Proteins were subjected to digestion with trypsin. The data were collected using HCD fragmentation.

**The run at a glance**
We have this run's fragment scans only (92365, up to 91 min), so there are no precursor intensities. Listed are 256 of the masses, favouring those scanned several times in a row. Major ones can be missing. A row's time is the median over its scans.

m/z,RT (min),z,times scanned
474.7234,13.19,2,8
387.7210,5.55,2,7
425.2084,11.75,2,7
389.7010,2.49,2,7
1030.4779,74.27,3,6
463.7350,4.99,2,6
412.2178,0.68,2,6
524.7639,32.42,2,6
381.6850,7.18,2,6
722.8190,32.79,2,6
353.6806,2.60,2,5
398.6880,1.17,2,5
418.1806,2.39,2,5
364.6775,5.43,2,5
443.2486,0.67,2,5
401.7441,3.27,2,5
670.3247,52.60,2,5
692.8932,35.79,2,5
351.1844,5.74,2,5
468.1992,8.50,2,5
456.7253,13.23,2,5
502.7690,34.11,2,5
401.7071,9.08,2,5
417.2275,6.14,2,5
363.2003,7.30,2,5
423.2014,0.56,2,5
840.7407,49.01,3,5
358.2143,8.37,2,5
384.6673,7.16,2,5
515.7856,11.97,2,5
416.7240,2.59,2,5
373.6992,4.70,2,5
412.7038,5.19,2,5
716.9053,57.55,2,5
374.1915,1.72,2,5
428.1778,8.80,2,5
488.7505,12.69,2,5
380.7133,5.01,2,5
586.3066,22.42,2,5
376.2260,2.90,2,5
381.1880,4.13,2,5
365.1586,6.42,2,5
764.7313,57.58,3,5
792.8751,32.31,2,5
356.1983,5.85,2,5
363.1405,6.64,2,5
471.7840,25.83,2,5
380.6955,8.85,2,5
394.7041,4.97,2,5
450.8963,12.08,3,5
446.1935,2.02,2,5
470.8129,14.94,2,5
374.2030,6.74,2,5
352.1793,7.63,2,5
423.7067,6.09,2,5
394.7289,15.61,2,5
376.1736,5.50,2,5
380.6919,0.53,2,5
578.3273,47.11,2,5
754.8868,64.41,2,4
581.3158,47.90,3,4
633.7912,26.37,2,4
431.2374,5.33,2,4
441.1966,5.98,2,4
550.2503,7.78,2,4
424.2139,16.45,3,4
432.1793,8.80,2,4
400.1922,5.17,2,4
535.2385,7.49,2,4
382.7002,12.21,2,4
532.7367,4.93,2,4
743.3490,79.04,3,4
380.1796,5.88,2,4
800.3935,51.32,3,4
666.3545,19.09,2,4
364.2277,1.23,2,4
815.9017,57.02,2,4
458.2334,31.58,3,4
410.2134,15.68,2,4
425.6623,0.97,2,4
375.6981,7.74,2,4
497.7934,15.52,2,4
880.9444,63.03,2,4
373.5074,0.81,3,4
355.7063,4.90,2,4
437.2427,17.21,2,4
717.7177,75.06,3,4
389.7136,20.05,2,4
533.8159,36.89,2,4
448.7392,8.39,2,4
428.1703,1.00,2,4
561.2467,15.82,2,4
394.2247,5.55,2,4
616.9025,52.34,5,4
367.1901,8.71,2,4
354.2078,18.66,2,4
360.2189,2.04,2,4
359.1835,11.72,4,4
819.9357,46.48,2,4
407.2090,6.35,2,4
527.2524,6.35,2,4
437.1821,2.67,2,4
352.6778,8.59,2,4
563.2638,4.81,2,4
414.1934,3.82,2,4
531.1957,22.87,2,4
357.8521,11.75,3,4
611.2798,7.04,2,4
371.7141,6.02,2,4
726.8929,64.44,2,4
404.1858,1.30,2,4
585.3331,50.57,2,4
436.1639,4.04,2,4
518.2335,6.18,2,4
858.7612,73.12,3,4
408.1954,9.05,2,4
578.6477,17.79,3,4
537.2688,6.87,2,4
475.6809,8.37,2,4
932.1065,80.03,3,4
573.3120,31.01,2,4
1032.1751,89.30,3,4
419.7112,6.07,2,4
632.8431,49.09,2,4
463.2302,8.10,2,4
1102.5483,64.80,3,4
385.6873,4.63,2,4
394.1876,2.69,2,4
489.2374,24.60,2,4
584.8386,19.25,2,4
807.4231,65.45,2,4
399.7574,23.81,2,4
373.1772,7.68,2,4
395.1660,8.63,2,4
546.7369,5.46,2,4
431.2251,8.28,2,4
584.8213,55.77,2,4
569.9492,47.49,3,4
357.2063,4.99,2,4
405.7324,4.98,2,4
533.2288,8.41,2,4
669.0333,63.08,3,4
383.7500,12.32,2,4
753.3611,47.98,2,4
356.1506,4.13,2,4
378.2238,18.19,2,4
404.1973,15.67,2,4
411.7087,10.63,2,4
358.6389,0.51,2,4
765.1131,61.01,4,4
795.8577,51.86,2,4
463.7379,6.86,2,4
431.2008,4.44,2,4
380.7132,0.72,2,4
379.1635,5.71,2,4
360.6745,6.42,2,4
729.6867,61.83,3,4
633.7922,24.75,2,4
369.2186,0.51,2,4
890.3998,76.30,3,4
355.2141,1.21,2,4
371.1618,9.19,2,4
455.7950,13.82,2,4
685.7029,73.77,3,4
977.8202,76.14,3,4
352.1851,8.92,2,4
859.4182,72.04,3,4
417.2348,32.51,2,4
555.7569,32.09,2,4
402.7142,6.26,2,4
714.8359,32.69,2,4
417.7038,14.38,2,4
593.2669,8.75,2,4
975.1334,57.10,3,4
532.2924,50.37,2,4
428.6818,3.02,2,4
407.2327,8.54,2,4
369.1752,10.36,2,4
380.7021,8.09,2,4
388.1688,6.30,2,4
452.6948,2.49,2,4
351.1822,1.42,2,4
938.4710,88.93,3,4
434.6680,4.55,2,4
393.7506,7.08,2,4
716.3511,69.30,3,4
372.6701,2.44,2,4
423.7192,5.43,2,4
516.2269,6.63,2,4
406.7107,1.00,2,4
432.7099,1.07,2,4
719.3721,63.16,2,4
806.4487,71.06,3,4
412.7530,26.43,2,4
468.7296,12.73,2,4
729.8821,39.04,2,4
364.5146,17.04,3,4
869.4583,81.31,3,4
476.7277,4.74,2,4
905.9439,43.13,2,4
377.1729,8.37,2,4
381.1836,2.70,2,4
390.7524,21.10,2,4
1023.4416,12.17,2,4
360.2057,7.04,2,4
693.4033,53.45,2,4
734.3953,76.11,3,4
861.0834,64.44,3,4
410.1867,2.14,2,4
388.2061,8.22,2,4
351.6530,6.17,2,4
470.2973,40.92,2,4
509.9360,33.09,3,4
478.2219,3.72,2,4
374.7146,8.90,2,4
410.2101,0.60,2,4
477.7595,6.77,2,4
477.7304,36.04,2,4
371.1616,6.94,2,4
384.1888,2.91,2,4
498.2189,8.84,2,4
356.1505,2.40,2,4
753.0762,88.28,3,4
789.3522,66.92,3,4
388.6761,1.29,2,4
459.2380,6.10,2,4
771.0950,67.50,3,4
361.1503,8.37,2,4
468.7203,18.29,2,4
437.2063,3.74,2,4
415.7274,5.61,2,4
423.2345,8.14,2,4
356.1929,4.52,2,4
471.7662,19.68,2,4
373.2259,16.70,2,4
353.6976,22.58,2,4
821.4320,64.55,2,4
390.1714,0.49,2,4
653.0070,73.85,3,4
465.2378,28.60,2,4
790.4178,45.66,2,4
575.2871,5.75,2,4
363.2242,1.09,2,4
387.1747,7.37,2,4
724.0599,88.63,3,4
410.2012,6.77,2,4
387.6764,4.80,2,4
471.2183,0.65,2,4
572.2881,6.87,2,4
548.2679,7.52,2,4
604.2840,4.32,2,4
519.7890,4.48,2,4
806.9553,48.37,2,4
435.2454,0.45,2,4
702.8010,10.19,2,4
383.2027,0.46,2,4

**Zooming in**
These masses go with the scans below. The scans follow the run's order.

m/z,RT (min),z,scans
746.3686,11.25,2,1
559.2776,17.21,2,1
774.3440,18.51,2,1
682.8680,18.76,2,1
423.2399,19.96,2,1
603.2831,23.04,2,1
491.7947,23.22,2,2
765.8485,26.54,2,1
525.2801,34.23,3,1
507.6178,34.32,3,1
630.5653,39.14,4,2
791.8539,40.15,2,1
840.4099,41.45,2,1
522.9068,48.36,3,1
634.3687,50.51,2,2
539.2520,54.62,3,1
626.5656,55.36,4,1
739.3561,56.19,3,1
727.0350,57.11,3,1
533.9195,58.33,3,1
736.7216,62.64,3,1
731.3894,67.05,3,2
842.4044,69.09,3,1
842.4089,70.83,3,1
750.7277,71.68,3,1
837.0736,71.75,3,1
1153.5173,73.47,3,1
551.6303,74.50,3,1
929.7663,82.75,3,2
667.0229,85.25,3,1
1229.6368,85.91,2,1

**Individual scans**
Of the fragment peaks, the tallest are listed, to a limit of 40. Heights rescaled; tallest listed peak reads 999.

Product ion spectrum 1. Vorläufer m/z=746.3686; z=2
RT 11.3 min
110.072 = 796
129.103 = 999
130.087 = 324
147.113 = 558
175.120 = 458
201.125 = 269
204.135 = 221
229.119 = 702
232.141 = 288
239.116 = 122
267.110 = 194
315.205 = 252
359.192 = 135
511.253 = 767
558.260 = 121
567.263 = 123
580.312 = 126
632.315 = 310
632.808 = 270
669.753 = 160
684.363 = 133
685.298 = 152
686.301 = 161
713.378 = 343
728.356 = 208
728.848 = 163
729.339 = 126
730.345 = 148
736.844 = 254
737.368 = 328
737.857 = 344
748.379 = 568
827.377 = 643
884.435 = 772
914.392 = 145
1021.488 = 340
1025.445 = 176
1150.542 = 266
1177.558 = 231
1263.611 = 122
Marked peaks: 175.120 is y(1) +R, 713.378 is y(6), 884.435 is y(8) +GN, 1021.488 is y(9) +H, 511.253 is y(9) 2+, 1150.542 is y(10) +E, 1263.611 is y(11) +I, 632.315 is y(11) 2+, 229.119 is b(2) +VE, 567.263 is y(10)-NH3 2+, 201.125 is a(2), 737.368 is prec-H2O 2+, 737.857 is prec-NH3 2+, 239.116 is EH-CO internal, 267.110 is EH internal, 110.072 is immonium H
Assignment: VEIEHGNHSLSNR
Certainty: 99%

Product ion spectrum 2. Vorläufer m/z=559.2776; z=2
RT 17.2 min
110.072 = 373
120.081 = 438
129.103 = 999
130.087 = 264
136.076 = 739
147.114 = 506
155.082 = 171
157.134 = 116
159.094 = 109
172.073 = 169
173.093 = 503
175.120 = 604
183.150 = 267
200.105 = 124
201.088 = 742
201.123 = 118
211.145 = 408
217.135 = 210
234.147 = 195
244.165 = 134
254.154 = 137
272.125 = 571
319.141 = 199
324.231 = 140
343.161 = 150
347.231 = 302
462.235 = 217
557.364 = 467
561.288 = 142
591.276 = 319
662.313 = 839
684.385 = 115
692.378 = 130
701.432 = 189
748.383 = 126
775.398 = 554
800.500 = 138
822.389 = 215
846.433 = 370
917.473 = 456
Marked peaks: 175.120 is y(1) +R, 462.235 is y(4) +ASE, 591.276 is y(5) +E, 662.313 is y(6) +A, 775.398 is y(7) +L, 846.433 is y(8) +A, 917.473 is y(9) +A, 201.088 is b(2) +AE, 272.125 is b(3) +A, 343.161 is b(4) +A, 173.093 is a(2)
Assignment: AEAALAEASER
Certainty: 99%

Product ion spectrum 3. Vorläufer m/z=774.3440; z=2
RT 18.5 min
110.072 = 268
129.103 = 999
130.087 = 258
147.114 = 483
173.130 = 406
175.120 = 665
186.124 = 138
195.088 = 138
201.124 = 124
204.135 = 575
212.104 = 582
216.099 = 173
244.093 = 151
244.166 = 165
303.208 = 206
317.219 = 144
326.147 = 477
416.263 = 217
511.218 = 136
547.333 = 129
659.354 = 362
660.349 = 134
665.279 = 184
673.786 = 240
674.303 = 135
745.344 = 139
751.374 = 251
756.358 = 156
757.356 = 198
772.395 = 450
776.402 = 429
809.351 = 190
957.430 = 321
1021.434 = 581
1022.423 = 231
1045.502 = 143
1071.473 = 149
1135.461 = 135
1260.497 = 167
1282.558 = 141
Marked peaks: 175.120 is y(1) +R, 809.351 is y(7), 1021.434 is y(9) +PD, 511.218 is y(9) 2+, 1135.461 is y(10) +N, 673.786 is y(12) 2+ +PN, 201.124 is b(2) +TV, 957.430 is y(9)-CH4SO, 1071.473 is y(10)-CH4SO, 665.279 is y(12)-NH3 2+, 173.130 is a(2), 326.147 is PNN internal
Assignment: TVPNNPDGTM(+15.99)DVDR via the M+1 peak
Certainty: 85%

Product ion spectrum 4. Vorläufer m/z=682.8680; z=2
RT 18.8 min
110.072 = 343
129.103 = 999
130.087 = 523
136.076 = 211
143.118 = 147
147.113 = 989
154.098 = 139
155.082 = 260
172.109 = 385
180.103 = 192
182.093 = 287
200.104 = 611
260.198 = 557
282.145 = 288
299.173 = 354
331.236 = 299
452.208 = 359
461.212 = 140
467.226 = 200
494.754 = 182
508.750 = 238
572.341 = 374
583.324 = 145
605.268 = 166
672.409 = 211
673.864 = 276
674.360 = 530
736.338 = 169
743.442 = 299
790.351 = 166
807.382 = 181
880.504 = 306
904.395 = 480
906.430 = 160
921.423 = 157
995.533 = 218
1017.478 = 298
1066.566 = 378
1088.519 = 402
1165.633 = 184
Marked peaks: 147.113 is y(1) +K, 260.198 is y(2) +L, 331.236 is y(3) +A, 672.409 is y(6) +NNL, 743.442 is y(7) +A, 880.504 is y(8) +H, 995.533 is y(9) +D, 1066.566 is y(10) +A, 1165.633 is y(11) +V, 583.324 is y(11) 2+, 200.104 is b(2) +QA, 299.173 is b(3) +V, 807.382 is b(8), 921.423 is b(9) +N, 461.212 is b(9) 2+, 129.103 is y(1)-H2O, 130.087 is y(1)-NH3, 182.093 is b(2)-H2O, 282.145 is b(3)-NH3, 467.226 is b(5)-H2O, 605.268 is b(6)-NH3, 790.351 is b(8)-NH3, 904.395 is b(9)-NH3, 452.208 is b(9)-H2O 2+, 1017.478 is b(10)-NH3, 508.750 is b(10)-H2O 2+, 1088.519 is b(11)-NH3, 172.109 is a(2), 673.864 is prec-H2O 2+, 674.360 is prec-NH3 2+, 110.072 is immonium H
Assignment: QAVADHANNLALK
Certainty: 99%

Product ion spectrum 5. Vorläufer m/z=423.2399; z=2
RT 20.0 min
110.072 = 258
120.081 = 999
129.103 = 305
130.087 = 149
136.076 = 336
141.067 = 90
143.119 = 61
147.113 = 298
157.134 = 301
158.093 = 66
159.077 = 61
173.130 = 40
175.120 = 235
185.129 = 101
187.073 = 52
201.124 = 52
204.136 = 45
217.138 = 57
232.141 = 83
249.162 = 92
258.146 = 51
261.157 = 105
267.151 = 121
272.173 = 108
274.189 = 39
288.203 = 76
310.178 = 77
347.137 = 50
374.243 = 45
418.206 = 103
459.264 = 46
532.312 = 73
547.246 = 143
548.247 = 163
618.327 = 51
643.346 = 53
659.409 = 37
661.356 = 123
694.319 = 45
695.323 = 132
Marked peaks: 147.113 is y(1) +K, 204.136 is y(2) +G, 261.157 is y(3) +G, 374.243 is y(4) +L, 532.312 is y(6) +SA, 661.356 is y(7) +E, 185.129 is b(2) +AL, 129.103 is y(1)-H2O, 130.087 is y(1)-NH3, 258.146 is y(6)-NH3 2+, 643.346 is y(7)-H2O, 157.134 is a(2)
Assignment: ALESALGGK
Certainty: 99%

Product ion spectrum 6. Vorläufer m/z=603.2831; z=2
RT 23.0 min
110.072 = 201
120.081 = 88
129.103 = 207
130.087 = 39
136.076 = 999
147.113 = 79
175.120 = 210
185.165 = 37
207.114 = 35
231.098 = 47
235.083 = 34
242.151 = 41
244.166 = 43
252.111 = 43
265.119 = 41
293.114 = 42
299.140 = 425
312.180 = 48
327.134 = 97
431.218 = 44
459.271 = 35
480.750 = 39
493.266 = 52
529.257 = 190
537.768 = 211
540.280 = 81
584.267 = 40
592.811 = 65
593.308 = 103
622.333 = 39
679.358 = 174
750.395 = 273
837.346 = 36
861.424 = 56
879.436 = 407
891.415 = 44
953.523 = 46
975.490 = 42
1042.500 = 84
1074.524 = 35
Marked peaks: 175.120 is y(1) +R, 459.271 is y(4) +NAV, 622.333 is y(5) +Y, 679.358 is y(6) +G, 750.395 is y(7) +A, 879.436 is y(8) +E, 1042.500 is y(9) +Y, 327.134 is b(2) +YY, 861.424 is y(8)-H2O, 431.218 is y(8)-H2O 2+, 299.140 is a(2), 265.119 is YE-CO internal, 293.114 is YE internal, 136.076 is immonium Y
Assignment: YYEAGYNAVR
Certainty: 99%

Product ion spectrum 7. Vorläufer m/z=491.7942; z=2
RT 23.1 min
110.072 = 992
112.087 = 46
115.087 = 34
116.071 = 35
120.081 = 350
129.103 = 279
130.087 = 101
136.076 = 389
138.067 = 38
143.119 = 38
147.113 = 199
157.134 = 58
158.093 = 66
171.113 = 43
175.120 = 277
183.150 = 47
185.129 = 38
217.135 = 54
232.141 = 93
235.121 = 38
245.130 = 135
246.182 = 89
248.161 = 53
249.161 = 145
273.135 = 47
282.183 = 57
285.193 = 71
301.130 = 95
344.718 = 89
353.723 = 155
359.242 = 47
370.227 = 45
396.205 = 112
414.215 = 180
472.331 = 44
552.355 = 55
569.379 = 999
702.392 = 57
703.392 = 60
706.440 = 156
Marked peaks: 175.120 is y(1) +R, 359.242 is y(3) +AL, 472.331 is y(4) +I, 569.379 is y(5) +P, 285.193 is y(5) 2+, 706.440 is y(6) +H, 353.723 is y(6) 2+, 414.215 is b(3) +LYH, 158.093 is y(1)-NH3, 552.355 is y(5)-NH3, 396.205 is b(3)-H2O, 249.161 is a(2), 157.134 is IA-CO internal, 185.129 is IA internal, 235.121 is HP internal, 273.135 is YH-CO internal, 282.183 is PIA internal, 301.130 is YH internal, 110.072 is immonium H, 112.087 is immonium R-NH3, 136.076 is immonium Y
Assignment: LYHPIALR
Certainty: 45%
Alternatives: LYHPLALR, probability 45%
Leucine and isoleucine cannot be told apart here.

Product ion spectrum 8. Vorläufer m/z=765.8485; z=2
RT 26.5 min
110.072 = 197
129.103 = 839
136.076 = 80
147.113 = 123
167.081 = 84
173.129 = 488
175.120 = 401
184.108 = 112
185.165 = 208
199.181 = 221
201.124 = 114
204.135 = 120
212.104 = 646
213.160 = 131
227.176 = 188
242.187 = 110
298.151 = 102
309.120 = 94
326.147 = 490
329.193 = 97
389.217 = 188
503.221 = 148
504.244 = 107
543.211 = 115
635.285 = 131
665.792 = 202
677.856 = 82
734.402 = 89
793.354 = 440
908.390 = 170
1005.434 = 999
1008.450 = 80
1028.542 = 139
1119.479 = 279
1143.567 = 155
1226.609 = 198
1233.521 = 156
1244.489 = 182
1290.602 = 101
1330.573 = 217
Marked peaks: 175.120 is y(1) +R, 389.217 is y(3) +VD, 504.244 is y(4) +D, 635.285 is y(5) +M, 793.354 is y(7) +GT, 908.390 is y(8) +D, 1005.434 is y(9) +P, 503.221 is y(9) 2+, 1119.479 is y(10) +N, 1233.521 is y(11) +N, 1330.573 is y(12) +P, 665.792 is y(12) 2+, 201.124 is b(2) +TV, 173.129 is a(2), 184.108 is PN-CO internal, 212.104 is PN internal, 326.147 is PNN internal
Assignment: TVPNNPDGTMDVDR
Certainty: 99%

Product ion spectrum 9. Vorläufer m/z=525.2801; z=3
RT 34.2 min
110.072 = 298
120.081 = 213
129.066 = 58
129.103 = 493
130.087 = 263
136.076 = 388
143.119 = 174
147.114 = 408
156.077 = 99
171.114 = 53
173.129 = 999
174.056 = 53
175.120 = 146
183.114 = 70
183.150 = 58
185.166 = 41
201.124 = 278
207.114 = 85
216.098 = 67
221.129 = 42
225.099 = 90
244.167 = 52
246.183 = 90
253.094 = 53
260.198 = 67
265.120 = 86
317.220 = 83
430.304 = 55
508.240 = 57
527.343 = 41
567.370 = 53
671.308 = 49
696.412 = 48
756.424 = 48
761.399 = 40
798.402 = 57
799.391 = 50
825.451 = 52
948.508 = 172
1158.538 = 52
Marked peaks: no ion series assigned
Assignment: no peptide assigned

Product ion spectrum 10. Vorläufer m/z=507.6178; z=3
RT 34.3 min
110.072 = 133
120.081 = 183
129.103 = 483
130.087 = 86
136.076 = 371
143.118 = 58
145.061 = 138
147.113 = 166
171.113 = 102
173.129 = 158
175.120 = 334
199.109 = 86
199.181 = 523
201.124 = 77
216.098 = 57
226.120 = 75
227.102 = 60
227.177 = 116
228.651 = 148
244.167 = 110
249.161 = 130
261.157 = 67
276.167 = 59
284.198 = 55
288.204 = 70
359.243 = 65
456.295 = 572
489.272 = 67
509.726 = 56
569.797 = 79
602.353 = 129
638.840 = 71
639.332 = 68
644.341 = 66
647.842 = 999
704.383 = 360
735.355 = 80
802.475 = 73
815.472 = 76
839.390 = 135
Marked peaks: 175.120 is y(1) +R, 288.204 is y(2) +L, 359.243 is y(3) +A, 456.295 is y(4) +P, 228.651 is y(4) 2+, 815.472 is y(8), 569.797 is y(11) 2+ +SVD(+21.98), 647.842 is y(13) 2+ +GV, 704.383 is y(14) 2+ +I, 227.177 is b(2) +II, 284.198 is b(3) +G, 638.840 is y(13)-H2O 2+, 639.332 is y(13)-NH3 2+, 199.181 is a(2), 143.118 is IG-CO internal, 145.061 is SG internal, 171.113 is IG internal
Assignment: IIGVSVDSSGKPALR, carrying a sodium ion in place of a proton (+21.982 Da) at an undetermined site
Certainty: 90%

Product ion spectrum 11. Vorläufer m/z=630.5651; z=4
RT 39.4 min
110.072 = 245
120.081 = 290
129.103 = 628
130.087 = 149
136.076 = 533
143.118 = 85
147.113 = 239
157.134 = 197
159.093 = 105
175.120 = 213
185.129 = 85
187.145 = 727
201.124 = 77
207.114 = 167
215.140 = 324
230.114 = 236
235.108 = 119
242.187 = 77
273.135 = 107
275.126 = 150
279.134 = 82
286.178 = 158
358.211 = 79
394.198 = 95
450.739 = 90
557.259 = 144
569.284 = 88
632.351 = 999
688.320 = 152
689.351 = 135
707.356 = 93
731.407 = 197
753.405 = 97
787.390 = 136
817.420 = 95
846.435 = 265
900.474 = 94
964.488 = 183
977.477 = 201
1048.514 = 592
Marked peaks: 147.113 is y(1) +K, 275.126 is b(2) +HH, 557.259 is b(5) +PGQ, 279.134 is b(5) 2+, 129.103 is y(1)-H2O, 130.087 is y(1)-NH3, 964.488 is y(9)-NH3, 110.072 is immonium H, 136.076 is immonium Y
Assignment: HHPGQIEAAAIM(+15.99)EHILDGSSYVK
Certainty: 60%

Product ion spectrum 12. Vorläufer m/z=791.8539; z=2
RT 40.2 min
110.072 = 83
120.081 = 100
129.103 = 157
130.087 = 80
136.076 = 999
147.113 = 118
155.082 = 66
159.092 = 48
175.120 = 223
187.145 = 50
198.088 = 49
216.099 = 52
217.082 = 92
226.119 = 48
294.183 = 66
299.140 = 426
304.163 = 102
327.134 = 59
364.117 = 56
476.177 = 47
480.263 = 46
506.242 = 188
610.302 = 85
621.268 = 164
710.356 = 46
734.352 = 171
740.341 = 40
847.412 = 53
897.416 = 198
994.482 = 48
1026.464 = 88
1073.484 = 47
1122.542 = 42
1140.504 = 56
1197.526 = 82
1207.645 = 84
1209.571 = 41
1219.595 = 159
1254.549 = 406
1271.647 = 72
Marked peaks: 147.113 is y(1) +K, 294.183 is y(2) +F, 480.263 is y(3) +W, 710.356 is y(5) +TE, 847.412 is y(6) +H, 994.482 is y(7) +F, 1122.542 is y(9) +GA, 1219.595 is y(10) +P, 610.302 is y(10) 2+, 217.082 is b(2) +TD, 364.117 is b(3) +M(+15.99), 129.103 is y(1)-H2O, 130.087 is y(1)-NH3, 226.119 is PGA internal, 110.072 is immonium H, 120.081 is immonium F, 159.092 is immonium W
Assignment: TDM(+15.99)PGAFHTEWFK
Certainty: 99%
Further peaks fit a co-eluting peptide: YYGGNEYIDMAER (2+), giving 175.120 is y(1), 304.163 is y(2), 327.134 is b(2), 506.242 is y(4), 621.268 is y(5), 734.352 is y(6), 897.416 is y(7), 1026.464 is y(8), 1140.504 is y(9), 1197.526 is y(10), 1254.549 is y(11)

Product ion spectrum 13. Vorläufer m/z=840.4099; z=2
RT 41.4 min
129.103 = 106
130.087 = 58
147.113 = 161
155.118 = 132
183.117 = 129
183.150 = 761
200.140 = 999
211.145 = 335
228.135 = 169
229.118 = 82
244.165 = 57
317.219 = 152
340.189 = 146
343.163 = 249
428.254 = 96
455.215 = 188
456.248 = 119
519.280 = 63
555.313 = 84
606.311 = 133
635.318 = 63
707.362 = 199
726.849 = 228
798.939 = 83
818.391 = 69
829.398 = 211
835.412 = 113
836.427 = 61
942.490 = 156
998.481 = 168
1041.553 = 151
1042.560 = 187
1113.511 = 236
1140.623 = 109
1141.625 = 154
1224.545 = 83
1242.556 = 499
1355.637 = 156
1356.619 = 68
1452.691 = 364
Marked peaks: 147.113 is y(1) +K, 317.219 is y(3) +GL, 519.280 is y(5) +SD, 606.311 is y(6) +S, 707.362 is y(7) +T, 835.412 is y(8) +Q, 998.481 is y(9) +Y, 1113.511 is y(10) +D, 1242.556 is y(11) +E, 1355.637 is y(12) +I, 1452.691 is y(13) +P, 726.849 is y(13) 2+, 228.135 is b(2) +NI, 129.103 is y(1)-H2O, 130.087 is y(1)-NH3, 818.391 is y(8)-NH3, 1224.545 is y(11)-H2O, 200.140 is a(2), 183.150 is IP-CO internal, 211.145 is IP internal, 340.189 is PIE internal, 455.215 is PIED internal
Assignment: NIPIEDYQTSSDGLK
Certainty: 99%

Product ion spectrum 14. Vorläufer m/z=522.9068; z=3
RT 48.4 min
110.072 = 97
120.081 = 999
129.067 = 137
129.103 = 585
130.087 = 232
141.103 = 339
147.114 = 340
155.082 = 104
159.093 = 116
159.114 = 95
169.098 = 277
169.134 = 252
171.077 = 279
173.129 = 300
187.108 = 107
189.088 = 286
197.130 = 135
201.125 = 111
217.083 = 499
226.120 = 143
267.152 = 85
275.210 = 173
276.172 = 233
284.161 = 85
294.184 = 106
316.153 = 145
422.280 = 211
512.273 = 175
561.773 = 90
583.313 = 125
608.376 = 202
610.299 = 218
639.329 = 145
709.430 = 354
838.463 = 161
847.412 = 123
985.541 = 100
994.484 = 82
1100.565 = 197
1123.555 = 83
Against scan 12, this peptide measures about 15.99 Da lighter. Recurring here: that scan's b(2), y(1), y(2), y(6), y(7) and y(10) 2+.
Marked peaks: 147.114 is y(1) +K, 294.184 is y(2) +F, 847.412 is y(6), 994.484 is y(7) +F, 561.773 is y(9) 2+ +GA, 610.299 is y(10) 2+ +P, 217.083 is b(2) +TD, 129.103 is y(1)-H2O, 130.087 is y(1)-NH3, 276.172 is y(2)-H2O, 189.088 is a(2), 226.120 is PGA internal, 110.072 is immonium H, 120.081 is immonium F, 159.093 is immonium W
Assignment: TDMPGAFHTEWFK
Certainty: 99%
Further peaks fit a co-eluting peptide: APVSLDFETSVFKK (3+), giving 169.098 is b(2), 275.210 is y(2), 422.280 is y(3), 583.313 is b(6), 608.376 is y(5), 709.430 is y(6), 985.541 is y(8), 1100.565 is y(9)

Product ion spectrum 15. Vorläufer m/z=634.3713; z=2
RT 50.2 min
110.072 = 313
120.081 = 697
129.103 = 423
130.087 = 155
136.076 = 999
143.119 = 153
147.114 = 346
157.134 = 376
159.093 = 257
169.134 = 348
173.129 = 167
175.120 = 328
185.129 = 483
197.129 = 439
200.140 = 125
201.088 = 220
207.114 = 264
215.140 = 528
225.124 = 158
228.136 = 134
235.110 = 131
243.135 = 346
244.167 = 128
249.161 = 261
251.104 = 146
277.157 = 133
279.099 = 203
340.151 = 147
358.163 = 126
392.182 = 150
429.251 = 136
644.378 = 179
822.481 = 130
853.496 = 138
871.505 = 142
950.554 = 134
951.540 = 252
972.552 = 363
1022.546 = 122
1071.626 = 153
Marked peaks: 175.120 is y(1) +R, 644.378 is y(6), 871.505 is y(8) +NI, 972.552 is y(9) +T, 1071.626 is y(10) +V, 197.129 is b(2) +VP, 853.496 is y(8)-H2O, 169.134 is a(2)
Assignment: VPVTNILLGEGR
Certainty: 90%

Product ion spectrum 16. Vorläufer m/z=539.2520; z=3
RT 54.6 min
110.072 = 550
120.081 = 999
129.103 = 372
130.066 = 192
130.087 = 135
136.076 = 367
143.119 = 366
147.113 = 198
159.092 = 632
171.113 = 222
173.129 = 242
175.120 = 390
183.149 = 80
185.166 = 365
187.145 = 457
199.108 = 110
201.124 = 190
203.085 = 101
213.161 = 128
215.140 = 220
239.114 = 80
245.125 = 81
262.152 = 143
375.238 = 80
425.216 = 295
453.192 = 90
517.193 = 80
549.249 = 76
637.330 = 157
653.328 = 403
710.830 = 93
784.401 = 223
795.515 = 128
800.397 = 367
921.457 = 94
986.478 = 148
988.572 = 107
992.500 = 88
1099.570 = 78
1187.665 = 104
Marked peaks: 175.120 is y(1) +R, 262.152 is y(2) +S, 425.216 is y(3) +Y, 653.328 is y(5) +DL, 800.397 is y(6) +F, 986.478 is y(7) +W, 1099.570 is y(8) +L, 517.193 is b(4), 245.125 is y(2)-NH3, 453.192 is b(4)-CH4SO, 239.114 is TH internal, 110.072 is immonium H, 120.081 is immonium F, 136.076 is immonium Y, 159.092 is immonium W
Assignment: MM(+15.99)THLWFDLYSR
Certainty: 65%
Alternatives: M(+15.99)MTHLWFDLYSR, probability 35%
Same sequence; the site is what is uncertain.

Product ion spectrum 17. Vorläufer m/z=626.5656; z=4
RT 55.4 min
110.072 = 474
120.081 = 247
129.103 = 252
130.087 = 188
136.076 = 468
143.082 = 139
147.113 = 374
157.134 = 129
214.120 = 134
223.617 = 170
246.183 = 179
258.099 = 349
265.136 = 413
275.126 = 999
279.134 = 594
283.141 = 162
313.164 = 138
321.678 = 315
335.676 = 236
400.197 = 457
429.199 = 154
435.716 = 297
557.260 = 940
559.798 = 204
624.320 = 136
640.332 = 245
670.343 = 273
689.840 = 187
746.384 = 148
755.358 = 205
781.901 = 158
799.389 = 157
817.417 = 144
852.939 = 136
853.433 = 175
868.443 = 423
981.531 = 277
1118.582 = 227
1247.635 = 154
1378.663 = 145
Marked peaks: 147.113 is y(1) +K, 246.183 is y(2) +V, 640.332 is y(6), 755.358 is y(7) +D, 868.443 is y(8) +L, 981.531 is y(9) +I, 1118.582 is y(10) +H, 559.798 is y(10) 2+, 1247.635 is y(11) +E, 624.320 is y(11) 2+, 1378.663 is y(12) +M, 689.840 is y(12) 2+, 746.384 is y(13) 2+ +I, 781.901 is y(14) 2+ +A, 817.417 is y(15) 2+ +A, 852.939 is y(16) 2+ +A, 275.126 is b(2) +HH, 429.199 is b(4) +PG, 557.260 is b(5) +Q, 279.134 is b(5) 2+, 670.343 is b(6) +I, 335.676 is b(6) 2+, 799.389 is b(7) +E, 400.197 is b(7) 2+, 435.716 is b(8) 2+ +A, 129.103 is y(1)-H2O, 130.087 is y(1)-NH3, 143.082 is AA internal, 214.120 is AAA internal, 283.141 is PGQ internal, 110.072 is immonium H, 136.076 is immonium Y
Assignment: HHPGQIEAAAIMEHILDGSSYVK
Certainty: 99%

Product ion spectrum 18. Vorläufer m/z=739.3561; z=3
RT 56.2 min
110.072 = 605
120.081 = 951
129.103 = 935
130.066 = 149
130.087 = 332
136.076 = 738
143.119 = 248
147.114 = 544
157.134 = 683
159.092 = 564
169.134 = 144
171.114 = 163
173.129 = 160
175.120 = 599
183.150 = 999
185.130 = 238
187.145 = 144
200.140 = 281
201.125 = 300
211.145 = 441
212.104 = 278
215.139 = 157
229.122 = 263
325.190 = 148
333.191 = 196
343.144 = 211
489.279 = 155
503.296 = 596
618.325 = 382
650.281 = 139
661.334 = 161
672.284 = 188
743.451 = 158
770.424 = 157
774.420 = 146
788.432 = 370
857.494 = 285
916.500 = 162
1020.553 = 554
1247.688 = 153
Marked peaks: 175.120 is y(1) +R, 489.279 is y(4) +LNS, 661.334 is y(6) +GD, 774.420 is y(7) +I, 229.122 is b(2) +VE, 672.284 is b(12) 2+, 201.125 is a(2), 110.072 is immonium H
Assignment: VEVVTPEEHLGDVIGDLNSR with a calcium ion in place of two protons (+37.947 Da) (unlocalised)
Certainty: 40%

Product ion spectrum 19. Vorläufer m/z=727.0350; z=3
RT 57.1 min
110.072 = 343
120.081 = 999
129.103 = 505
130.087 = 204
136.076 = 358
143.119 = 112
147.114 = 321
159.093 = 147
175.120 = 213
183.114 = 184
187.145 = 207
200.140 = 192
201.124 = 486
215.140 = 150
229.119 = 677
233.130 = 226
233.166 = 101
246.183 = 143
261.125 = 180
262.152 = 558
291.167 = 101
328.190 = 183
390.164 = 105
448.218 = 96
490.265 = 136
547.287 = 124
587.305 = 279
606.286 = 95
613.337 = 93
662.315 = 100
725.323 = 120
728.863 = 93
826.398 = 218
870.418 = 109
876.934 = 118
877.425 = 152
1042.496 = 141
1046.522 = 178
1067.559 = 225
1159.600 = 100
Marked peaks: 175.120 is y(1) +R, 262.152 is y(2) +S, 490.265 is y(4) +LN(+0.98), 662.315 is y(6) +GD, 1046.522 is y(10), 1159.600 is y(11) +L, 826.398 is y(15) 2+, 876.934 is y(16) 2+ +T, 229.119 is b(2) +VE, 328.190 is b(3) +V, 201.124 is a(2), 110.072 is immonium H
Assignment: VEVVTPEEHLGDVIGDLN(+0.98)SR
Certainty: 98%

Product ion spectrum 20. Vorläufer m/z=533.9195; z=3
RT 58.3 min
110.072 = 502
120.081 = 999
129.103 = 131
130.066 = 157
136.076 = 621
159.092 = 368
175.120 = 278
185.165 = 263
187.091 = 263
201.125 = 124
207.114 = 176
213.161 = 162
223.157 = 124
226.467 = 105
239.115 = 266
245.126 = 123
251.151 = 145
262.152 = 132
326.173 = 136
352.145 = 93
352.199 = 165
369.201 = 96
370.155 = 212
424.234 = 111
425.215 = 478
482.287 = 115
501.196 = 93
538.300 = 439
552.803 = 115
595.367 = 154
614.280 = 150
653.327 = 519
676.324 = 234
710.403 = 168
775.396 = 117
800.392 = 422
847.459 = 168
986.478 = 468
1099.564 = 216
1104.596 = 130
Marked peaks: 175.120 is y(1) +R, 262.152 is y(2) +S, 425.215 is y(3) +Y, 538.300 is y(4) +L, 653.327 is y(5) +D, 800.392 is y(6) +F, 986.478 is y(7) +W, 1099.564 is y(8) +L, 501.196 is b(4), 614.280 is b(5) +L, 245.126 is y(2)-NH3, 223.157 is HL-CO internal, 239.115 is TH internal, 251.151 is HL internal, 352.145 is MTH-H2O internal, 352.199 is THL internal, 370.155 is MTH internal, 110.072 is immonium H, 120.081 is immonium F, 136.076 is immonium Y, 159.092 is immonium W
Assignment: MMTHLWFDLYSR
Certainty: 99%

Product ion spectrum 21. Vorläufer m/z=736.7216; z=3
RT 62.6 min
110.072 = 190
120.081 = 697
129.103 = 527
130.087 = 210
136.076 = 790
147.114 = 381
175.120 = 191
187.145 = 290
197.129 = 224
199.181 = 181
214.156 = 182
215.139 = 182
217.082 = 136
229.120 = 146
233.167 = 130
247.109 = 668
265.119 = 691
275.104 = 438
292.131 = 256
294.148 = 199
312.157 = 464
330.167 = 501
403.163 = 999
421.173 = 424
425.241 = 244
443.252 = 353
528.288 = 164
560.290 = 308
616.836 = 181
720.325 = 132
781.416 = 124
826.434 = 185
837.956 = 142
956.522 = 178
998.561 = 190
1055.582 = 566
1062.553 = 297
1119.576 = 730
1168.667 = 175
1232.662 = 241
Marked peaks: 147.114 is y(1) +K, 294.148 is y(2) +M(+15.99), 1062.553 is y(9), 1119.576 is y(10) +G, 560.290 is y(10) 2+, 1232.662 is y(11) +I, 616.836 is y(11) 2+, 781.416 is y(14) 2+ +DTL, 837.956 is y(15) 2+ +I, 421.173 is b(3) +EYQ, 129.103 is y(1)-H2O, 130.087 is y(1)-NH3, 998.561 is y(9)-CH4SO, 1055.582 is y(10)-CH4SO, 1168.667 is y(11)-CH4SO, 275.104 is b(2)-H2O, 403.163 is b(3)-H2O, 265.119 is a(2), 187.145 is TL-CO internal, 197.129 is TL-H2O internal, 215.139 is TL internal, 217.082 is DT internal, 229.120 is ID internal, 292.131 is YQ internal, 312.157 is IDT-H2O internal, 330.167 is IDT internal, 443.252 is IIDT internal, 136.076 is immonium Y
Assignment: EYQIIDTLIGPSLKDEVM(+15.99)K
Certainty: 90%

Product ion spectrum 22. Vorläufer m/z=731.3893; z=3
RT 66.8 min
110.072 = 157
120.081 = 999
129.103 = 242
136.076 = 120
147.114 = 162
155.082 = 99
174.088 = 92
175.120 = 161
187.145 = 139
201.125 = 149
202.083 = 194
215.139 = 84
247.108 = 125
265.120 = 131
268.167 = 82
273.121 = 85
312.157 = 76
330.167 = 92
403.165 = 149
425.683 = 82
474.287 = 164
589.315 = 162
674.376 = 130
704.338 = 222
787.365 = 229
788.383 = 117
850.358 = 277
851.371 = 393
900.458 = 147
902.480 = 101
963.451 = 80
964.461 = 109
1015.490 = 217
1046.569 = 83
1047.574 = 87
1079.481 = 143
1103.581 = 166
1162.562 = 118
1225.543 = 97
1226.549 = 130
Relative to scan 21, the neutral mass is about 16.00 Da lighter. The peaks in common include scan 21's y(1). Moved by the same mass: that scan's y(9) to 1046.569, y(10) to 1103.581.
Marked peaks: 147.114 is y(1) +K, 1046.569 is y(9), 1103.581 is y(10) +G, 129.103 is y(1)-H2O, 403.165 is b(3)-H2O, 265.120 is a(2), 136.076 is immonium Y, 1047.574 is y(9) isotope
Assignment: EYQIIDTLIGPSLKDEVMK
Certainty: 60%
Further peaks fit a co-eluting peptide: FTKDENDLFDIM(+15.99)DDWLR (3+), giving 175.120 is y(1), 704.338 is y(5), 850.358 is b(7), 851.371 is y(6), 964.461 is y(7), 1079.481 is y(8), 1225.543 is b(10), 1226.549 is y(9)

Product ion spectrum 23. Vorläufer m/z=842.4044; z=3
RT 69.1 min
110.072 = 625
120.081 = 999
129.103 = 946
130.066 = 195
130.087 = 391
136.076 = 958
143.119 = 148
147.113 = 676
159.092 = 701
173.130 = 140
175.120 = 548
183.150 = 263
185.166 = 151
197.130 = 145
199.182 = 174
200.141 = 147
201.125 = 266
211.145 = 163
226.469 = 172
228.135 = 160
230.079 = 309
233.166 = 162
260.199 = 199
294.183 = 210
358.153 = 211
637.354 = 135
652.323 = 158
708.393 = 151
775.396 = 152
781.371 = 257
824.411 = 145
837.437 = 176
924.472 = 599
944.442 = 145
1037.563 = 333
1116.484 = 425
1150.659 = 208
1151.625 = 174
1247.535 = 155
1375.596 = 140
Marked peaks: 147.113 is y(1) +K, 260.199 is y(2) +L, 637.354 is y(5) +YDV, 708.393 is y(6) +A, 837.437 is y(7) +E, 924.472 is y(8) +S, 1037.563 is y(9) +I, 1150.659 is y(10) +L, 652.323 is b(6), 781.371 is b(7) +E, 944.442 is b(8) +Y, 1116.484 is b(10) +GD, 1247.535 is b(11) +M, 1375.596 is b(12) +Q, 129.103 is y(1)-H2O, 130.087 is y(1)-NH3, 173.130 is IS-CO internal, 201.125 is IS internal, 110.072 is immonium H, 136.076 is immonium Y
Assignment: MVHNGIEYGDMQLISEAYDVLK
Certainty: 90%

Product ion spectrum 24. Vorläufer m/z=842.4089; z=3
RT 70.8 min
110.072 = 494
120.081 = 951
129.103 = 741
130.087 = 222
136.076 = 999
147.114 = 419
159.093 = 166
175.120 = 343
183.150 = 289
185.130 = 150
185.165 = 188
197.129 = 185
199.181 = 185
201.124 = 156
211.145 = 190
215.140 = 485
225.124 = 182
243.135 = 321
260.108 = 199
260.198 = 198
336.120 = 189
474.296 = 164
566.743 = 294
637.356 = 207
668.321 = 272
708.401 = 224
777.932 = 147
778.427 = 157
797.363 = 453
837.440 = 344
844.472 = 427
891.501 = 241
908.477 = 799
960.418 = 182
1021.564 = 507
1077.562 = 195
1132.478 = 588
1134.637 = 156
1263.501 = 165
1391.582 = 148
Marked peaks: 147.114 is y(1) +K, 260.198 is y(2) +L, 474.296 is y(4) +DV, 637.356 is y(5) +Y, 708.401 is y(6) +A, 837.440 is y(7) +E, 908.477 is y(8) +A, 1021.564 is y(9) +I, 1134.637 is y(10) +L, 668.321 is b(6), 797.363 is b(7) +E, 960.418 is b(8) +Y, 1132.478 is b(10) +GD, 566.743 is b(10) 2+, 1263.501 is b(11) +M, 1391.582 is b(12) +Q, 129.103 is y(1)-H2O, 130.087 is y(1)-NH3, 185.130 is IA internal, 215.140 is IE-CO internal, 225.124 is IE-H2O internal, 243.135 is IE internal, 260.108 is MQ internal, 336.120 is YGD internal, 110.072 is immonium H, 136.076 is immonium Y
Assignment: M(+15.99)VHNGIEYGDMQLIAEAYDVLK
Certainty: 99%

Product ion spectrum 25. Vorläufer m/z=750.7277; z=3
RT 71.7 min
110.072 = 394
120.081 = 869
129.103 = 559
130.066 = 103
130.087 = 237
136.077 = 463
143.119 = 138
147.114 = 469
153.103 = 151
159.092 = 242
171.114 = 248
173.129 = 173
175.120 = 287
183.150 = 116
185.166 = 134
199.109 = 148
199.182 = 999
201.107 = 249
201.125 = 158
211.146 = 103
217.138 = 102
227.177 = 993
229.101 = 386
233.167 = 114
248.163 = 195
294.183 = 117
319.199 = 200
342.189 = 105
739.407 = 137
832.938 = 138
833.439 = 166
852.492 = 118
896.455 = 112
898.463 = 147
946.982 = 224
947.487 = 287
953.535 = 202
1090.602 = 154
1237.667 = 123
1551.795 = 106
Marked peaks: 147.114 is y(1) +K, 248.163 is y(2) +T, 319.199 is y(3) +A, 739.407 is y(7), 852.492 is y(8) +L, 953.535 is y(9) +T, 1090.602 is y(10) +H, 1237.667 is y(11) +F, 1551.795 is y(14) +NEA, 832.938 is y(15) 2+ +I, 898.463 is y(16) 2+ +M, 946.982 is y(17) 2+ +P, 227.177 is b(2) +IL, 129.103 is y(1)-H2O, 130.087 is y(1)-NH3, 201.125 is y(4)-NH3 2+, 199.182 is a(2), 143.119 is VA-CO internal, 171.114 is VA internal, 201.107 is MP-CO internal, 229.101 is MP internal, 342.189 is LMP internal, 110.072 is immonium H, 120.081 is immonium F, 136.077 is immonium Y, 833.439 is y(15) 2+ isotope, 947.487 is y(17) 2+ isotope
Assignment: ILMPMINEAFHTLYTGVATK
Certainty: 99%

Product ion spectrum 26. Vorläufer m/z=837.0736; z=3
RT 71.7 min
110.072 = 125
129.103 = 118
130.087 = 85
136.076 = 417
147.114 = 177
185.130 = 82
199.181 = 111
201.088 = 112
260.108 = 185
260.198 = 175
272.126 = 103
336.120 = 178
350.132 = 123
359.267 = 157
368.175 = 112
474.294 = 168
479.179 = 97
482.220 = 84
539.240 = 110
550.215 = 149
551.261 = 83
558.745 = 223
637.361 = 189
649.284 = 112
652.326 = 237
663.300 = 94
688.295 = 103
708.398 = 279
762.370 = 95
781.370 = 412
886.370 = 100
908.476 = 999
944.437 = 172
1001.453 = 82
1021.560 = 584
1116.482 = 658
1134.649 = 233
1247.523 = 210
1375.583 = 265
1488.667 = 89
Compared with scan 24, this peptide measures about 16.01 Da lighter. Shared peaks include that scan's y(1), y(2), y(4), y(5), y(6), y(8), y(9) and y(10). Shifted by that mass, divided by the ion's charge: that scan's b(6) to 652.326, b(7) to 781.370, b(10) to 1116.482, b(10) 2+ to 558.745, b(12) to 1375.583.
Marked peaks: 147.114 is y(1) +K, 260.198 is y(2) +L, 359.267 is y(3) +V, 474.294 is y(4) +D, 637.361 is y(5) +Y, 708.398 is y(6) +A, 908.476 is y(8) +AE, 1021.560 is y(9) +I, 1134.649 is y(10) +L, 368.175 is b(3) +MVH, 482.220 is b(4) +N, 539.240 is b(5) +G, 652.326 is b(6) +I, 781.370 is b(7) +E, 944.437 is b(8) +Y, 1001.453 is b(9) +G, 1116.482 is b(10) +D, 558.745 is b(10) 2+, 1247.523 is b(11) +M, 1375.583 is b(12) +Q, 688.295 is b(12) 2+, 1488.667 is b(13) +L, 129.103 is y(1)-H2O, 130.087 is y(1)-NH3, 185.130 is IA internal, 201.088 is AE internal, 260.108 is MQ internal, 272.126 is AEA internal, 336.120 is YGD internal, 479.179 is EAYD internal, 110.072 is immonium H, 136.076 is immonium Y
Assignment: MVHNGIEYGDMQLIAEAYDVLK
Certainty: 99%

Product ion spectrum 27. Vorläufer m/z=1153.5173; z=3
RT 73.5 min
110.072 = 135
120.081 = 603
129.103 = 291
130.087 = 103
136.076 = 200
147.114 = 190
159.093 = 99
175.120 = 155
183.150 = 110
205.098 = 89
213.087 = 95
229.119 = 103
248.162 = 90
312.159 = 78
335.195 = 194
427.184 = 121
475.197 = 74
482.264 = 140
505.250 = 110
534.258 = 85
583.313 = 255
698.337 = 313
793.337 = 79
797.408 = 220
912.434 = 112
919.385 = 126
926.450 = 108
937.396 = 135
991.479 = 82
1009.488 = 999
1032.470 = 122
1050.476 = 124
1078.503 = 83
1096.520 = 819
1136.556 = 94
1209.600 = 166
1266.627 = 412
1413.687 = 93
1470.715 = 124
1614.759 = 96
Marked peaks: 147.114 is y(1) +K, 248.162 is y(2) +T, 335.195 is y(3) +S, 482.264 is y(4) +F, 583.313 is y(5) +T, 698.337 is y(6) +D, 797.408 is y(7) +V, 912.434 is y(8) +D, 1009.488 is y(9) +P, 505.250 is y(9) 2+, 1096.520 is y(10) +S, 1209.600 is y(11) +L, 1266.627 is y(12) +G, 1413.687 is y(13) +F, 1470.715 is y(14) +G, 1614.759 is y(16) +GS, 229.119 is b(2) +ID, 534.258 is b(5) +TGF, 793.337 is b(8) +GSD, 937.396 is b(10) +SG, 1050.476 is b(11) +I, 129.103 is y(1)-H2O, 130.087 is y(1)-NH3, 159.093 is y(3)-H2O 2+, 991.479 is y(9)-H2O, 1078.503 is y(10)-H2O, 312.159 is b(3)-H2O, 919.385 is b(10)-H2O, 1032.470 is b(11)-H2O, 205.098 is GF internal, 213.087 is PD internal, 427.184 is PDVD internal, 120.081 is immonium F
Assignment: IDTGFGSDSGISSGGTGGFGSGSGFGLSPDVDTFSTK
Certainty: 99%

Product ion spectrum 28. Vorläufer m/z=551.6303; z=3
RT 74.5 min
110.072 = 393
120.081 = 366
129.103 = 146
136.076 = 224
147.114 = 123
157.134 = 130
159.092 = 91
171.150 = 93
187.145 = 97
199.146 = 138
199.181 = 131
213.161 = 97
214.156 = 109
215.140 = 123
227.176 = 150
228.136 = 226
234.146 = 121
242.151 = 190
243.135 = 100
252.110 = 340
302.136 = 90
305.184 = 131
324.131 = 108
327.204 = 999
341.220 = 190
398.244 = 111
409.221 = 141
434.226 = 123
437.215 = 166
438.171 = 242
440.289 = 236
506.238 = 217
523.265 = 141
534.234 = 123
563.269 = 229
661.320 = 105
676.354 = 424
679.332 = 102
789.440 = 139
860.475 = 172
Marked peaks: 147.114 is y(1) +K, 234.146 is y(2) +S, 305.184 is y(3) +A, 434.226 is y(4) +E, 563.269 is y(5) +E, 676.354 is y(6) +L, 789.440 is y(7) +I, 860.475 is y(8) +A, 215.140 is b(2) +LT, 679.332 is b(6), 129.103 is y(1)-H2O, 661.320 is b(6)-H2O, 187.145 is a(2), 302.136 is TEA internal, 136.076 is immonium Y
Assignment: LTYTEAIAILEEASK via the M+1 peak
Certainty: 99%

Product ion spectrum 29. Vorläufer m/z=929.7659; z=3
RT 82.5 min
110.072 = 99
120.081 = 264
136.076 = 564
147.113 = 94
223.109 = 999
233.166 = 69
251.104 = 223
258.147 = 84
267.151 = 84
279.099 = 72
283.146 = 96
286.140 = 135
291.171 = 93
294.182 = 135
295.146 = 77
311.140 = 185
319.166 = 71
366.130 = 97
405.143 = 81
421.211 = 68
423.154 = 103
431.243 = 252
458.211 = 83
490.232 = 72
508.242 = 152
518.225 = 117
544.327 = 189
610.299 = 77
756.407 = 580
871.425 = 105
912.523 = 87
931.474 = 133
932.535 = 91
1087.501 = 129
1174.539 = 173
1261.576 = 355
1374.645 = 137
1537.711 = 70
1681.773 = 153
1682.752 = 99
Marked peaks: 147.113 is y(1) +K, 294.182 is y(2) +F, 431.243 is y(3) +H, 544.327 is y(4) +I, 756.407 is y(6) +PD, 871.425 is y(7) +D, 1087.501 is y(9) +SE, 1174.539 is y(10) +S, 1261.576 is y(11) +S, 1374.645 is y(12) +L, 1537.711 is y(13) +Y, 1681.773 is y(15) +GS, 251.104 is b(2) +SY, 366.130 is b(3) +D, 423.154 is b(4) +G, 405.143 is b(4)-H2O, 518.225 is b(5)-H2O, 1682.752 is b(15)-H2O, 223.109 is a(2), 258.147 is LGS internal, 267.151 is FF-CO internal, 279.099 is YD internal, 283.146 is YF-CO internal, 286.140 is DGL internal, 295.146 is FF internal, 311.140 is YF internal, 421.211 is LGSY internal, 458.211 is YFF internal, 610.299 is PDIHF internal, 110.072 is immonium H, 120.081 is immonium F, 136.076 is immonium Y
Assignment: SYDGLYFFLGSYLSSSEDPDIHFK
Certainty: 99%

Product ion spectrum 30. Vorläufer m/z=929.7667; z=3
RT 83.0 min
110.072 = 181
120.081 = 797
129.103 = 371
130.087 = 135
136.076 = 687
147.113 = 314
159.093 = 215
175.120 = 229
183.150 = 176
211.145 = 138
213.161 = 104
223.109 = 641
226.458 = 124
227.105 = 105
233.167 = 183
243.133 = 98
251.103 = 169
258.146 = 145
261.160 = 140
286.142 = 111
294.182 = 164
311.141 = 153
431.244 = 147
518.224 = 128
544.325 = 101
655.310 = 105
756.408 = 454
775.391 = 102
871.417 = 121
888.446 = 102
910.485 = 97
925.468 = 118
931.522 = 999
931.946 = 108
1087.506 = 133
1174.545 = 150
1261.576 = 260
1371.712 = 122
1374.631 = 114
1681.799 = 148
Same precursor as scan 29. Recurring here: that scan's y(4), y(6), y(7), y(9), y(10), y(11), y(12) and y(15).
Marked peaks: 147.113 is y(1) +K, 294.182 is y(2) +F, 431.244 is y(3) +H, 544.325 is y(4) +I, 756.408 is y(6) +PD, 871.417 is y(7) +D, 1087.506 is y(9) +SE, 1174.545 is y(10) +S, 1261.576 is y(11) +S, 1374.631 is y(12) +L, 1681.799 is y(15) +GSY, 251.103 is b(2) +SY, 129.103 is y(1)-H2O, 130.087 is y(1)-NH3, 518.224 is b(5)-H2O, 223.109 is a(2), 233.167 is FL-CO internal, 258.146 is LGS internal, 261.160 is FL internal, 286.142 is DGL internal, 311.141 is YF internal, 110.072 is immonium H, 120.081 is immonium F, 136.076 is immonium Y
Assignment: SYDGLYFFLGSYLSSSEDPDIHFK
Certainty: 99%

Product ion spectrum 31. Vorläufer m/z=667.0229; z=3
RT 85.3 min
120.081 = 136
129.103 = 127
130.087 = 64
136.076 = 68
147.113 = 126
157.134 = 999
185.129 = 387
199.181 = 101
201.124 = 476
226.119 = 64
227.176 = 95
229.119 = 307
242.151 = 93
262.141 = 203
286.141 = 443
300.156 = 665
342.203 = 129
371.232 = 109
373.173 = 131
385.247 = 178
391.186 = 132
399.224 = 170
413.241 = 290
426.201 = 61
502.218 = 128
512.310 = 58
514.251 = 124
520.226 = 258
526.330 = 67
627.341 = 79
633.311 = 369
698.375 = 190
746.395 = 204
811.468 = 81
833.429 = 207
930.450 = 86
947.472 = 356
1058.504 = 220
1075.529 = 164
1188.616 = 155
Marked peaks: 147.113 is y(1) +K, 262.141 is y(2) +D, 391.186 is y(3) +E, 520.226 is y(4) +E, 633.311 is y(5) +L, 746.395 is y(6) +L, 833.429 is y(7) +S, 947.472 is y(8) +N, 1075.529 is y(9) +Q, 1188.616 is y(10) +L, 185.129 is b(2) +AI, 300.156 is b(3) +D, 413.241 is b(4) +I, 526.330 is b(5) +L, 698.375 is b(7) +GD, 129.103 is y(1)-H2O, 130.087 is y(1)-NH3, 373.173 is y(3)-H2O, 502.218 is y(4)-H2O, 930.450 is y(8)-NH3, 1058.504 is y(9)-NH3, 157.134 is a(2), 385.247 is a(4), 199.181 is IL-CO internal, 201.124 is SL internal, 227.176 is IL internal, 229.119 is ID internal, 242.151 is LQ internal, 286.141 is LGD internal, 342.203 is IDI internal, 399.224 is DILG internal
Assignment: AIDILGDILQNSLLEEDK
Certainty: 99%

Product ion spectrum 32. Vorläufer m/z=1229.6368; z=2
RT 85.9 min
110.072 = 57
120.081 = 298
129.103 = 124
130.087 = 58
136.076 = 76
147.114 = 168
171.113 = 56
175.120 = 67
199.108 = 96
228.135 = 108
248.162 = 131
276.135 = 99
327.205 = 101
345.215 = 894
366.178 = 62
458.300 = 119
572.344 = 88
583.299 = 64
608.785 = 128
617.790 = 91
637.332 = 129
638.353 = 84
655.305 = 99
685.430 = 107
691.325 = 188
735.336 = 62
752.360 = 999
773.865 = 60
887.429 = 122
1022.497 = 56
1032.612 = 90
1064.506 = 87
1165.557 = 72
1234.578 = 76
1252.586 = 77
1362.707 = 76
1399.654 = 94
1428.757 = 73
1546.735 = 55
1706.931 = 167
Marked peaks: 147.114 is y(1) +K, 248.162 is y(2) +T, 345.215 is y(3) +P, 458.300 is y(4) +I, 572.344 is y(5) +N, 685.430 is y(6) +L, 1706.931 is y(15), 366.178 is b(4), 637.332 is b(7) +TGL, 752.360 is b(8) +D, 1064.506 is b(11) +PSQ, 1165.557 is b(12) +T, 1252.586 is b(13) +S, 1399.654 is b(14) +F, 1546.735 is b(15) +F, 129.103 is y(1)-H2O, 130.087 is y(1)-NH3, 327.205 is y(3)-H2O, 735.336 is b(8)-NH3, 1234.578 is b(13)-H2O, 171.113 is GL internal, 199.108 is PT internal, 228.135 is QV internal, 276.135 is FQ internal, 120.081 is immonium F
Assignment: PPGNTGLDPSQTSFFQVLNIPTK
Certainty: 99%

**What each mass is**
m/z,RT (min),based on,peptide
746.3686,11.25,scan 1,VEIEHGNHSLSNR
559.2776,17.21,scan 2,AEAALAEASER
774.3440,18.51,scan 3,TVPNNPDGTM(+15.99)DVDR via the M+1 peak
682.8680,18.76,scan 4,QAVADHANNLALK
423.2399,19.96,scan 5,ALESALGGK
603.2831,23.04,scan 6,YYEAGYNAVR
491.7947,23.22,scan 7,LYHPIALR (I or L uncertain)
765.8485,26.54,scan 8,TVPNNPDGTMDVDR
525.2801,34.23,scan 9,unlabelled
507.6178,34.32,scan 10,IIGVSVDSSGKPALR with a sodium ion in place of a proton (+21.982 Da); the site is not settled
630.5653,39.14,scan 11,HHPGQIEAAAIM(+15.99)EHILDGSSYVK (uncertain)
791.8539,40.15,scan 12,TDM(+15.99)PGAFHTEWFK
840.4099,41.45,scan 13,NIPIEDYQTSSDGLK
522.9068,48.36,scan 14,TDMPGAFHTEWFK
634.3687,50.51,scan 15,VPVTNILLGEGR
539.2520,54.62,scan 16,MM(+15.99)THLWFDLYSR (site uncertain)
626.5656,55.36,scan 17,HHPGQIEAAAIMEHILDGSSYVK
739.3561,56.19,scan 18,VEVVTPEEHLGDVIGDLNSR + a calcium ion in place of two protons (+37.947 Da) (site open) (only a guess)
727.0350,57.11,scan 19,VEVVTPEEHLGDVIGDLN(+0.98)SR
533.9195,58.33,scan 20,MMTHLWFDLYSR
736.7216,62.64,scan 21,EYQIIDTLIGPSLKDEVM(+15.99)K
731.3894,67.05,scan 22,EYQIIDTLIGPSLKDEVMK (uncertain)
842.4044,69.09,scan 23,MVHNGIEYGDMQLISEAYDVLK
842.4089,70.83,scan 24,M(+15.99)VHNGIEYGDMQLIAEAYDVLK
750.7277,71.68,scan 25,ILMPMINEAFHTLYTGVATK
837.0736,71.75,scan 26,MVHNGIEYGDMQLIAEAYDVLK
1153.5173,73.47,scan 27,IDTGFGSDSGISSGGTGGFGSGSGFGLSPDVDTFSTK
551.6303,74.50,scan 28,LTYTEAIAILEEASK via the M+1 peak
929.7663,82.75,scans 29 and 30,SYDGLYFFLGSYLSSSEDPDIHFK
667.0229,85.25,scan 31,AIDILGDILQNSLLEEDK
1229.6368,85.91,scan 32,PPGNTGLDPSQTSFFQVLNIPTK